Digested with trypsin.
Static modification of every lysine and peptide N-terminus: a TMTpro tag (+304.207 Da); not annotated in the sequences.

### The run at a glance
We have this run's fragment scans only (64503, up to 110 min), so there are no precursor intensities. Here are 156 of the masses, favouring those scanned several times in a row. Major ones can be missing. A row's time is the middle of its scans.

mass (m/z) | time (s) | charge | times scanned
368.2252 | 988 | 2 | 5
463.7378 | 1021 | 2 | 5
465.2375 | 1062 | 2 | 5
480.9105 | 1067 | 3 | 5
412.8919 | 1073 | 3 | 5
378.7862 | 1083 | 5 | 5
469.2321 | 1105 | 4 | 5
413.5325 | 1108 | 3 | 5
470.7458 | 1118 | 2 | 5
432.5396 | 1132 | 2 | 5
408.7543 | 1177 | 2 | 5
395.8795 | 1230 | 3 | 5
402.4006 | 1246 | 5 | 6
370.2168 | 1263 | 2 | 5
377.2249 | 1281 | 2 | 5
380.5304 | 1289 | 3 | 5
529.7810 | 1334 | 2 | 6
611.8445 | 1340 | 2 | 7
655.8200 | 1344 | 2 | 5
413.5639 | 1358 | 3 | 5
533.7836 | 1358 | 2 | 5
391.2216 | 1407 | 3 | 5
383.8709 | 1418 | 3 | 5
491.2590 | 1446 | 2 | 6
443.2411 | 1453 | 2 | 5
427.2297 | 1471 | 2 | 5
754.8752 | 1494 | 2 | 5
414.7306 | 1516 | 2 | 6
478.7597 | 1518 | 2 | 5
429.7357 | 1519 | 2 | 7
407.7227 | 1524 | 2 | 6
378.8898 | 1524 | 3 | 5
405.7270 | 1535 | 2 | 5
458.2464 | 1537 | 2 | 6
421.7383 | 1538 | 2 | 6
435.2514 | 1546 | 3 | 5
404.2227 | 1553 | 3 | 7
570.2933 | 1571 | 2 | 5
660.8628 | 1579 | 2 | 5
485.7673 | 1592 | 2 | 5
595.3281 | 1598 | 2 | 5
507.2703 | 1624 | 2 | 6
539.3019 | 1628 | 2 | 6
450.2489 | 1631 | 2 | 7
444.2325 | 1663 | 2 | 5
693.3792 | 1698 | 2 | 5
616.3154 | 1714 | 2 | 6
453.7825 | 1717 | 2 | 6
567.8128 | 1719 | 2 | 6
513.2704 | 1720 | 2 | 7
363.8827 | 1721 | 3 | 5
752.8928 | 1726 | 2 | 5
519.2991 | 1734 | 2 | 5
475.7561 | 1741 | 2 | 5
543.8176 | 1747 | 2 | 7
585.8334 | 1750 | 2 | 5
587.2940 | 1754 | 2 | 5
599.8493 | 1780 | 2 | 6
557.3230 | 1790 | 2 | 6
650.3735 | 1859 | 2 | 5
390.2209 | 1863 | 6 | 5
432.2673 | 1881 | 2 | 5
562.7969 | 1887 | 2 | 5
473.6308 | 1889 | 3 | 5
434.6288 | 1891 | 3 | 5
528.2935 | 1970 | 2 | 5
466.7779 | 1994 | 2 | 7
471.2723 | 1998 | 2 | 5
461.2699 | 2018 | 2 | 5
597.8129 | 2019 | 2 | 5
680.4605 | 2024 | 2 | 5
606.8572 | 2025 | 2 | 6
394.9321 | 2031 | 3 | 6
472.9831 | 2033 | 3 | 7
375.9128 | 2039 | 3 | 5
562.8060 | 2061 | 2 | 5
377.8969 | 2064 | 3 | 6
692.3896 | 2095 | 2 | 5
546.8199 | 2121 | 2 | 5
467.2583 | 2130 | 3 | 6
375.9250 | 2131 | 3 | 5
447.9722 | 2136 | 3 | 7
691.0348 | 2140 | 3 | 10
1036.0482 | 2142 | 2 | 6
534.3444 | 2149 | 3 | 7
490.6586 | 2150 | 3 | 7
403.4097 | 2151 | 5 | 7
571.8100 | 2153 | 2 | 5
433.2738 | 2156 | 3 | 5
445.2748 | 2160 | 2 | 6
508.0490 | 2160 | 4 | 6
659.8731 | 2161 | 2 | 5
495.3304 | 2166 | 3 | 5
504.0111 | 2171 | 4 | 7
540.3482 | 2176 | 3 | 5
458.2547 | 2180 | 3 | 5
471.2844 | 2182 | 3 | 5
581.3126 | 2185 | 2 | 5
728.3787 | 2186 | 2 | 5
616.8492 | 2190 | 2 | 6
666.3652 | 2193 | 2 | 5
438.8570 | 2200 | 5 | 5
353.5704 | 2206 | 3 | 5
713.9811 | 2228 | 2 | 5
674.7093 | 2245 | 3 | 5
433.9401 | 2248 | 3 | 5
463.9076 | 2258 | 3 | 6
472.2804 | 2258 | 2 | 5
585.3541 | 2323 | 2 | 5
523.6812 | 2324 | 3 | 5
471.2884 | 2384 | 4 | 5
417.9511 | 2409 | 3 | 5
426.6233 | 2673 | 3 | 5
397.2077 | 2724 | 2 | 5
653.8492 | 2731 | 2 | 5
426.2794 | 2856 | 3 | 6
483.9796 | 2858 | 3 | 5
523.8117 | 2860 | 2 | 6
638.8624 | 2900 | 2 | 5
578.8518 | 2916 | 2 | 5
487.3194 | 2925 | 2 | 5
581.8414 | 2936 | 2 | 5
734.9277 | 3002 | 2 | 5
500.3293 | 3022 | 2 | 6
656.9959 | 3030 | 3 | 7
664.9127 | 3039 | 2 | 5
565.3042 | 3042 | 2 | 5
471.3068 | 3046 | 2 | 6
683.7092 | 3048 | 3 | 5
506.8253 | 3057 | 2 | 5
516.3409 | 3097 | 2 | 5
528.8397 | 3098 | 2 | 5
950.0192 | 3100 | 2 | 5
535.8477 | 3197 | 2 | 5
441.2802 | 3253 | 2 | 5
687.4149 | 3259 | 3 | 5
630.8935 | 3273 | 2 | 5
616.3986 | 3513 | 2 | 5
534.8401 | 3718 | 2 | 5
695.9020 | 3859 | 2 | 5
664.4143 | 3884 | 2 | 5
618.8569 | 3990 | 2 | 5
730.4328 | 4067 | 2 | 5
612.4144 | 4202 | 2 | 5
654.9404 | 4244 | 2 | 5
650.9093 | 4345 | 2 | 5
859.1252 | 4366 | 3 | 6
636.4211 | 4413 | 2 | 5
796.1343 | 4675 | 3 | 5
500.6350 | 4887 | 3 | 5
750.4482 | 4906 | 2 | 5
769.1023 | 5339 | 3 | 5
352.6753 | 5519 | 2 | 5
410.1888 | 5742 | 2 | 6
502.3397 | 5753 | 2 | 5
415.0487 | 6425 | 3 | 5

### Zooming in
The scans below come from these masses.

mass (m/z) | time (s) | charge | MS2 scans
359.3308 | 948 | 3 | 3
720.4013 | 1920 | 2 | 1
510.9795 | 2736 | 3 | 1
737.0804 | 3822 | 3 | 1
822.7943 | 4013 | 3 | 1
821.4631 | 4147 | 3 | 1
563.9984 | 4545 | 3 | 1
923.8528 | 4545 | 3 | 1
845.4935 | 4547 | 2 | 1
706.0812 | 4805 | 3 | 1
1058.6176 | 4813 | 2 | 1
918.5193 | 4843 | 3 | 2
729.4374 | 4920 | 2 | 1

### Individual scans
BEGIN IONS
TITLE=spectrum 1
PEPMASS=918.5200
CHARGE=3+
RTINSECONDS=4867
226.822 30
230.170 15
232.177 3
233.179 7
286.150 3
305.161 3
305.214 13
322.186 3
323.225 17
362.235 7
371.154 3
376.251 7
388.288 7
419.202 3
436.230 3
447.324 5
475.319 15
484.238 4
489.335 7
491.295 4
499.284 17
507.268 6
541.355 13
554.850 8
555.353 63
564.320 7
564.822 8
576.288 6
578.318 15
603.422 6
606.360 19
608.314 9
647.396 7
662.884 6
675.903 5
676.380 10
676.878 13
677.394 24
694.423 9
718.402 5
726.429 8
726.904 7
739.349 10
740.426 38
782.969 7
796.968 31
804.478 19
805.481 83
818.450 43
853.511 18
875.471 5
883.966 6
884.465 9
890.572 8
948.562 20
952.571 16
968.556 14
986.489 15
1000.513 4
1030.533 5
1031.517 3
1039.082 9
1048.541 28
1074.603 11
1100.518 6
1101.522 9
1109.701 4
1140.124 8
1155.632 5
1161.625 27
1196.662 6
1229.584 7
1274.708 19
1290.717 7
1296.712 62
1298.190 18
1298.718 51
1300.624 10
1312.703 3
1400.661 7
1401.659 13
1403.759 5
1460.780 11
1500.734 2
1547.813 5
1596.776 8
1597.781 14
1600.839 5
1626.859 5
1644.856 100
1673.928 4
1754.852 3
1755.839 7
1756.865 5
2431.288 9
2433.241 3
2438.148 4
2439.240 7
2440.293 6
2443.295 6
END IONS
Peak annotations: 322.186 y2 +FR, 436.230 y3 +N, 507.268 y4 +A, 608.314 y5 +T, 818.450 y7 +PI, 1048.541 y9 +ET, 1161.625 y10 +I, 1274.708 y11 +I, 1403.759 y12 +E, 1460.780 y13 +G, 1547.813 y14 +S, 1644.856 y15 +P, 1039.082 y16^2+ +K, 1074.603 y17^2+ +A, 1140.124 y18^2+ +M, 1196.662 y19^2+ +L, 362.235 b1 +G, 475.319 b2 +L, 606.360 b3 +M, 677.394 b4 +A, 1109.701 b5 +K, 555.353 b5^2+, 647.396 b7^2+ +PS, 675.903 b8^2+ +G, 740.426 b9^2+ +E, 796.968 b10^2+ +I, 853.511 b11^2+ +I, 968.556 b13^2+ +ET, 305.161 y2-NH3, 419.202 y3-NH3, 1030.533 y9-H2O, 1031.517 y9-NH3, 1626.859 y15-H2O, 447.324 a2, 371.154 PSGE internal, 484.238 PSGEI internal, 305.214 whole tag
Top hit: GLMAKPSGEIIETPITANFR
Assignment confidence: firm

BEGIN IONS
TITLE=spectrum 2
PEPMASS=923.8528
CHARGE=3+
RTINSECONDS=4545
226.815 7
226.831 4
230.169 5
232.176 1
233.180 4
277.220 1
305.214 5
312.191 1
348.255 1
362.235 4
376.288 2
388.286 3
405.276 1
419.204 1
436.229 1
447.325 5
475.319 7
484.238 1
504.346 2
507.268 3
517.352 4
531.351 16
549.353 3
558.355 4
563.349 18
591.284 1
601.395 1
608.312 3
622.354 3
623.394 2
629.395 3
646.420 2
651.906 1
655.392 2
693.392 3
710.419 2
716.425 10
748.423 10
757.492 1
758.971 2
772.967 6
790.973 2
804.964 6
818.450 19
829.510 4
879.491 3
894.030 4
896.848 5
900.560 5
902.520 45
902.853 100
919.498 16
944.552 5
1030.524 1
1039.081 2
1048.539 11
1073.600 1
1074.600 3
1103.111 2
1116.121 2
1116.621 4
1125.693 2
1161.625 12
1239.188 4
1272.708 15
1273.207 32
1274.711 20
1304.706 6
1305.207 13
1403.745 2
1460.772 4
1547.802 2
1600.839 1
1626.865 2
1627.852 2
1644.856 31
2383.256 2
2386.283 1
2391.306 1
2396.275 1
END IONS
Compared with scan 1, this peptide measures about 16.00 Da heavier. The peaks in common include that scan's y10, y11, y12, y13, y14, y15, y16^2+ and y17^2+. Shifted by that mass, divided by the ion's charge: scan 1's b3 to 622.354, b4 to 693.392, b5 to 1125.693, b5^2+ to 563.349, b7^2+ to 655.392.
Peak annotations: 436.229 y3 +NFR, 507.268 y4 +A, 608.312 y5 +T, 818.450 y7 +PI, 919.498 y8 +T, 1048.539 y9 +E, 1161.625 y10 +I, 1274.711 y11 +I, 1403.745 y12 +E, 1460.772 y13 +G, 1547.802 y14 +S, 1644.856 y15 +P, 1039.081 y16^2+ +K, 1074.600 y17^2+ +A, 362.235 b1 +G, 475.319 b2 +L, 622.354 b3 +M(ox), 693.392 b4 +A, 1125.693 b5 +K, 563.349 b5^2+, 655.392 b7^2+ +PS, 748.423 b9^2+ +GE, 804.964 b10^2+ +I, 419.204 y3-NH3, 591.284 y5-NH3, 1030.524 y9-H2O, 558.355 b3-CH4SO, 629.395 b4-CH4SO, 447.325 a2, 902.520 precursor-CH4SO^3+, 312.191 TPI internal, 484.238 PSGEI internal, 601.395 AKP internal, 305.214 whole tag, 902.853 precursor-CH4SO^3+ iso1
Top hit: GLM(ox)AKPSGEIIETPITANFR
Assignment confidence: firm

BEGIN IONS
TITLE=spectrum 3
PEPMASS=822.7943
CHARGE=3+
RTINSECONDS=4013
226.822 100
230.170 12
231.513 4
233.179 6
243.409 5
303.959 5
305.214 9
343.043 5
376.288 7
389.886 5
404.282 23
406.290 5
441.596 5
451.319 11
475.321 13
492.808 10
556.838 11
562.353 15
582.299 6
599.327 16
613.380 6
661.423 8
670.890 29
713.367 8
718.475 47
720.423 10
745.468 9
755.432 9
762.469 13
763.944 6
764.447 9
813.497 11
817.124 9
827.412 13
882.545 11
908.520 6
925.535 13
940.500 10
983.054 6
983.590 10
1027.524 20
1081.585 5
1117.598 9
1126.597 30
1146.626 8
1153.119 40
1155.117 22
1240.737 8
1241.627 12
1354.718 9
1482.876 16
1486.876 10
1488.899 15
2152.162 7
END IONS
Peak annotations: 599.327 y6, 713.367 y7 +N, 827.412 y8 +N, 940.500 y9 +I, 1027.524 y10 +S, 1126.597 y11 +V, 1241.627 y12 +D, 1354.718 y13 +L, 492.808 b3^2+ +GKW(kyn), 556.838 b4^2+ +Q, 613.380 b5^2+ +L, 670.890 b6^2+ +D, 720.423 b7^2+ +V, 763.944 b8^2+ +S, 983.054 b12^2+, 1146.626 b16^2+, 582.299 y6-NH3, 755.432 b8-NH3^2+, 925.535 b11-H2O^2+, 817.124 precursor-NH3^3+, 305.214 whole tag, 764.447 b8^2+ iso1
Top hit: GKW(kyn)QLDVSINNPAANAR
Assignment confidence: good

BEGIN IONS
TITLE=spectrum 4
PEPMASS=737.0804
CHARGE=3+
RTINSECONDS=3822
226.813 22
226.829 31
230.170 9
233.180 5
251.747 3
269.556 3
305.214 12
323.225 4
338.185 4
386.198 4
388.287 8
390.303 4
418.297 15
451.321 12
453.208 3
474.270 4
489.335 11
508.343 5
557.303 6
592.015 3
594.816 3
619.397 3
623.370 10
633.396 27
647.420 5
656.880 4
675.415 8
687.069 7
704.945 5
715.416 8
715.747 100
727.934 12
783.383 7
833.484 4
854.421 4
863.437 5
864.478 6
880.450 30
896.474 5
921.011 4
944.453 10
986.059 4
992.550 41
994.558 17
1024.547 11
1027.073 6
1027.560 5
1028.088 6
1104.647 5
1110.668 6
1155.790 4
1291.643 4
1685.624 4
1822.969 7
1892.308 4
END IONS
Peak annotations: 474.270 y4, 944.453 y8, 896.474 y13^2+, 418.297 b1 +L, 489.335 b2 +A, 675.415 b3 +W, 833.484 b5 +GT, 633.396 b6^2+ +K, 557.303 y5-CH4SO, 880.450 y8-CH4SO, 864.478 y13-CH4SO^2+, 390.303 a1, 647.420 a3, 715.747 precursor-CH4SO^3+, 305.214 whole tag
Top hit: LAWGTKPPEM(ox)GLER
Assignment confidence: good

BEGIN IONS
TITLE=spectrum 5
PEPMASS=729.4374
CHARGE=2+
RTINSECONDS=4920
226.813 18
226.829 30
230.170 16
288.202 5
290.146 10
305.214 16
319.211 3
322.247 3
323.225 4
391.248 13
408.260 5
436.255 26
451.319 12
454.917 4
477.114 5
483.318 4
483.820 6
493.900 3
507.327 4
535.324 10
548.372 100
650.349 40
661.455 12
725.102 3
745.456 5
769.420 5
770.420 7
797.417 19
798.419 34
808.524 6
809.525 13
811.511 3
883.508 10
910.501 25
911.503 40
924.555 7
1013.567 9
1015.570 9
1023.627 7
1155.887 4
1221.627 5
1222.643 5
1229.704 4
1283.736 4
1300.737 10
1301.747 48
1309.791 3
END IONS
Peak annotations: 451.319 y1 +K, 548.372 y2 +P, 661.455 y3 +L, 808.524 y4 +F, 436.255 b1 +M, 535.324 b2 +V, 650.349 b3 +D, 797.417 b4 +F, 910.501 b5 +L, 408.260 a1, 507.327 a2, 769.420 a4, 305.214 whole tag
Top hit: MVDFLPK
Assignment confidence: firm

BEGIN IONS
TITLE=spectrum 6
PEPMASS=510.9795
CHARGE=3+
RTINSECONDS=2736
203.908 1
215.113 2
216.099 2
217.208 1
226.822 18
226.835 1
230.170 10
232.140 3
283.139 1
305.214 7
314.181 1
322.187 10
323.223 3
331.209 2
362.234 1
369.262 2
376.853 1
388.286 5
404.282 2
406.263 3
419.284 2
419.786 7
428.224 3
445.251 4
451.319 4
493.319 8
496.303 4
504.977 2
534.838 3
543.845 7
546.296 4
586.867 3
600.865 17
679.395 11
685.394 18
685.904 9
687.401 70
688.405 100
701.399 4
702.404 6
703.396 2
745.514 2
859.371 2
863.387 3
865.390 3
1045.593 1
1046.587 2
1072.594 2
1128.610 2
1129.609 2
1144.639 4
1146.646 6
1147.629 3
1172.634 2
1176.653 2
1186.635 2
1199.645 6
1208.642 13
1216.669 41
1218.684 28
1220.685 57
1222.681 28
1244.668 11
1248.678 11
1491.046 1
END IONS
Peak annotations: 232.140 y2 +GR, 331.209 y3 +V, 445.251 y4 +N, 546.296 y5 +T, 406.263 b1 +T, 419.786 b2^2+ +K, 493.319 b3^2+ +F, 543.845 b4^2+ +T, 600.865 b5^2+ +N, 215.113 y2-NH3, 314.181 y3-NH3, 428.224 y4-NH3, 534.838 b4-H2O^2+, 504.977 precursor-H2O^3+, 305.214 whole tag
Top hit: TKFTNVGR
Assignment confidence: good

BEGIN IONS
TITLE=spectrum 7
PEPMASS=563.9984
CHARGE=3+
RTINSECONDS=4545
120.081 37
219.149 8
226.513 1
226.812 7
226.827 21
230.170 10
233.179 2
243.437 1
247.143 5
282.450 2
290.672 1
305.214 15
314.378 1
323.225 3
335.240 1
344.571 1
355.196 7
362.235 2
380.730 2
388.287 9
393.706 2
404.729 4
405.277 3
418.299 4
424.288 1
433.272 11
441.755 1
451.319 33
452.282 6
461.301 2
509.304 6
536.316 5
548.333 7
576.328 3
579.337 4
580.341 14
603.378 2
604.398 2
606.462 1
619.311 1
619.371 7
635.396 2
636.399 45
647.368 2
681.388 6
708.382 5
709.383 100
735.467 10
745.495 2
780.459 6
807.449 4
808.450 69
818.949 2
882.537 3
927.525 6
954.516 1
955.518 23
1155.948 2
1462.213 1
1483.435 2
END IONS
Peak annotations: 451.319 y1 +K, 636.399 y3 +AN, 735.467 y4 +V, 882.537 y5 +F, 452.282 b1 +F, 509.304 b2 +G, 580.341 b3 +A, 709.383 b4 +E, 808.450 b5 +V, 955.518 b6 +F, 548.333 y2-NH3, 619.371 y3-NH3, 424.288 a1, 681.388 a4, 780.459 a5, 927.525 a6, 219.149 VF-CO internal, 247.143 VF internal, 120.081 immonium F, 305.214 whole tag
Top hit: FGAEVFVANK
Assignment confidence: firm

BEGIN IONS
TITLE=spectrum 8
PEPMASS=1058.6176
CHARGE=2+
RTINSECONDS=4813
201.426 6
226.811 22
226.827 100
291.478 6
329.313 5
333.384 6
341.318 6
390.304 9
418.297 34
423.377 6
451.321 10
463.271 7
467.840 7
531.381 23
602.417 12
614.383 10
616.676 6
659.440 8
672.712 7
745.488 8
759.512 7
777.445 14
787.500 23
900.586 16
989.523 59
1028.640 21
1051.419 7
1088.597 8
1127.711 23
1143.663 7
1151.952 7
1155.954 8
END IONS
Peak annotations: 451.321 y1 +K, 614.383 y2 +Y, 777.445 y3 +Y, 989.523 y5 +PD, 1088.597 y6 +V, 418.297 b1 +I, 531.381 b2 +I, 602.417 b3 +A, 659.440 b4 +G, 787.500 b5 +Q, 900.586 b6 +I, 1028.640 b7 +Q, 1127.711 b8 +V, 390.304 a1
Top hit: IIAGQIQVPDYYK
Assignment confidence: firm

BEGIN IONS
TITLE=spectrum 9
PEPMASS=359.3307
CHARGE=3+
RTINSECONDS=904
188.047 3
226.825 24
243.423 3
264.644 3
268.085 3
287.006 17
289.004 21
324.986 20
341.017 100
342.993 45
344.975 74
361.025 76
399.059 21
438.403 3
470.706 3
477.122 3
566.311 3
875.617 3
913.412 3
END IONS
Peak annotations: no assignments
Top hit: not identified

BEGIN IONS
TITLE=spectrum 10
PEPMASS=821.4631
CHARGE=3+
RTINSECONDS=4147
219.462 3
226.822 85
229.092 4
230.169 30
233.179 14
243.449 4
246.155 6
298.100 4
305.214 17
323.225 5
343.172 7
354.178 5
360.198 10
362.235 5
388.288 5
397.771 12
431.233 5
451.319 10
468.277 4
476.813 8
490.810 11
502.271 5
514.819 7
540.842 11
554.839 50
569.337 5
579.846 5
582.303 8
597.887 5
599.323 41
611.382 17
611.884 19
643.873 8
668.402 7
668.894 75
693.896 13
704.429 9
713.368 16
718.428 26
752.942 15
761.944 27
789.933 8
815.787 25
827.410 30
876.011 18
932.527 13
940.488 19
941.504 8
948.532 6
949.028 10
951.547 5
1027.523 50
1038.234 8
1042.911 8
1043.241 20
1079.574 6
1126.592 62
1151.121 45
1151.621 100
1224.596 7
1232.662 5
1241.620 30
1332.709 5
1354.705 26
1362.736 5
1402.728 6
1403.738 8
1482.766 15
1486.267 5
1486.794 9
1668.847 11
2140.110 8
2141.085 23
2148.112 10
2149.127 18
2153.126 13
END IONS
Against scan 3, this peptide measures about 3.99 Da lighter. The peaks in common include that scan's y6, y7, y8, y9, y10, y11, y12 and y13. Shifted by that mass, divided by the ion's charge: that scan's b3^2+ to 490.810, b4^2+ to 554.839, b5^2+ to 611.382, b6^2+ to 668.894, b7^2+ to 718.428.
Peak annotations: 246.155 y2 +AR, 360.198 y3 +N, 431.233 y4 +A, 502.271 y5 +A, 599.323 y6 +P, 713.368 y7 +N, 827.410 y8 +N, 940.488 y9 +I, 1027.523 y10 +S, 1126.592 y11 +V, 1241.620 y12 +D, 1354.705 y13 +L, 1482.766 y14 +Q, 1668.847 y15 +W, 362.235 b1 +G, 397.771 b2^2+ +K, 490.810 b3^2+ +W, 554.839 b4^2+ +Q, 611.382 b5^2+ +L, 668.894 b6^2+ +D, 718.428 b7^2+ +V, 761.944 b8^2+ +S, 932.527 b11^2+ +INN, 343.172 y3-NH3, 582.303 y6-NH3, 1224.596 y12-NH3, 752.942 b8-H2O^2+, 815.787 precursor-NH3^3+, 229.092 NN internal, 354.178 NPAA internal, 305.214 whole tag, 611.884 b5^2+ iso1
Top hit: GKWQLDVSINNPAANAR
Assignment confidence: firm

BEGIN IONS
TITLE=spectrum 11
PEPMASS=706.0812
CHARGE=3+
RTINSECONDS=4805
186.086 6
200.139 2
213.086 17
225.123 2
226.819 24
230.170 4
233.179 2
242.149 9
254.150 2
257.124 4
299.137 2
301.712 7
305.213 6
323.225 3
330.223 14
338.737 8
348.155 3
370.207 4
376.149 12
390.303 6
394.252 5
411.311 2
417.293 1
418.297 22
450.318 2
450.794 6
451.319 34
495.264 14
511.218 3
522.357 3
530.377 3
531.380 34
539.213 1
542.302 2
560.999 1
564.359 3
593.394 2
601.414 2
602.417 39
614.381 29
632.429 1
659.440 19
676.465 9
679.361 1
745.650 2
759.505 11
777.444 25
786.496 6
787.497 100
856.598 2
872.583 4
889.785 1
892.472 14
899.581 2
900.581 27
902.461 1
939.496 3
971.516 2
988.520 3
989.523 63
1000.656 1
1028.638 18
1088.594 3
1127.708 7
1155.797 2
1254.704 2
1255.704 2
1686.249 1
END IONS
Same neutral mass as scan 8, at another charge and at about the same time. The peaks in common include scan 8's b6, b7, b8, y1, y2, y3, y5 and y6.
Peak annotations: 451.319 y1 +K, 614.381 y2 +Y, 777.444 y3 +Y, 892.472 y4 +D, 989.523 y5 +P, 495.264 y5^2+, 1088.594 y6 +V, 418.297 b1 +I, 531.380 b2 +I, 602.417 b3 +A, 659.440 b4 +G, 787.497 b5 +Q, 900.581 b6 +I, 1028.638 b7 +Q, 1127.708 b8 +V, 971.516 y5-H2O, 390.303 a1, 759.505 a5, 872.583 a6, 186.086 GQ internal, 213.086 PD internal, 242.149 QI internal, 257.124 AGQ internal, 370.207 QIQ internal, 376.149 PDY internal, 539.213 PDYY internal, 305.213 whole tag
Top hit: IIAGQIQVPDYYK
Assignment confidence: firm

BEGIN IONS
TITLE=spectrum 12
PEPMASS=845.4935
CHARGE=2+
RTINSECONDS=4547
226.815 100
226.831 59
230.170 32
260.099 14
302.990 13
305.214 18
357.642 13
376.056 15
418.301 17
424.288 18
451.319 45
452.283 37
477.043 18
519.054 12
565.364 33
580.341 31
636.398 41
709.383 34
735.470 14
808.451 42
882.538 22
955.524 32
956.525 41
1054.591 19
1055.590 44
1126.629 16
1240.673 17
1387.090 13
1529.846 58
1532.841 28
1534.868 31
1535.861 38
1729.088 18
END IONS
The same neutral mass as scan 7, in a different charge state and at about the same time. The peaks in common include scan 7's b3, b4, b5, b6, y1, y3, y4 and y5.
Peak annotations: 451.319 y1 +K, 565.364 y2 +N, 636.398 y3 +A, 735.470 y4 +V, 882.538 y5 +F, 452.283 b1 +F, 580.341 b3 +GA, 709.383 b4 +E, 808.451 b5 +V, 955.524 b6 +F, 1054.591 b7 +V, 424.288 a1, 305.214 whole tag
Top hit: FGAEVFVANK
Assignment confidence: firm

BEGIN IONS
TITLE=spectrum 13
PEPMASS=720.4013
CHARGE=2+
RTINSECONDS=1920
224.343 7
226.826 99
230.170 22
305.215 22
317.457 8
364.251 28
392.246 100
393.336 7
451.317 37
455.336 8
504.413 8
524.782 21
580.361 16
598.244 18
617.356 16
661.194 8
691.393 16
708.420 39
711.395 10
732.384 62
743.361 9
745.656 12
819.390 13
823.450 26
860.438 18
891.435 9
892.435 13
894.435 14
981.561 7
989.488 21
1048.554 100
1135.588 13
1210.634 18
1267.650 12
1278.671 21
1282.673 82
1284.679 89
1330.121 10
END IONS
Peak annotations: 451.317 y1 +K, 580.361 y2 +E, 708.420 y3 +Q, 823.450 y4 +D, 1048.554 y6 +PQ, 524.782 y6^2+, 392.246 b1 +S, 617.356 b3 +PQ, 732.384 b4 +D, 860.438 b5 +Q, 989.488 b6 +E, 691.393 y3-NH3, 364.251 a1, 711.395 precursor-H2O^2+, 598.244 PQDQE internal, 305.215 whole tag
Top hit: SPQDQEK
Assignment confidence: firm

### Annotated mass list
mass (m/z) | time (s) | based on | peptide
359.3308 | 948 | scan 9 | unknown
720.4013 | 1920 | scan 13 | SPQDQEK
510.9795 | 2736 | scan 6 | TKFTNVGR
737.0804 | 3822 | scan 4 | LAWGTKPPEM(ox)GLER
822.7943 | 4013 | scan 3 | GKW(kyn)QLDVSINNPAANAR
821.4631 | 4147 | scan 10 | GKWQLDVSINNPAANAR
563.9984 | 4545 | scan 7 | FGAEVFVANK
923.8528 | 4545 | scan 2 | GLM(ox)AKPSGEIIETPITANFR
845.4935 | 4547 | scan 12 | FGAEVFVANK
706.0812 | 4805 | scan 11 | IIAGQIQVPDYYK
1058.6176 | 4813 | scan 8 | IIAGQIQVPDYYK
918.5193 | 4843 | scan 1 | GLMAKPSGEIIETPITANFR
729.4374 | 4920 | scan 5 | MVDFLPK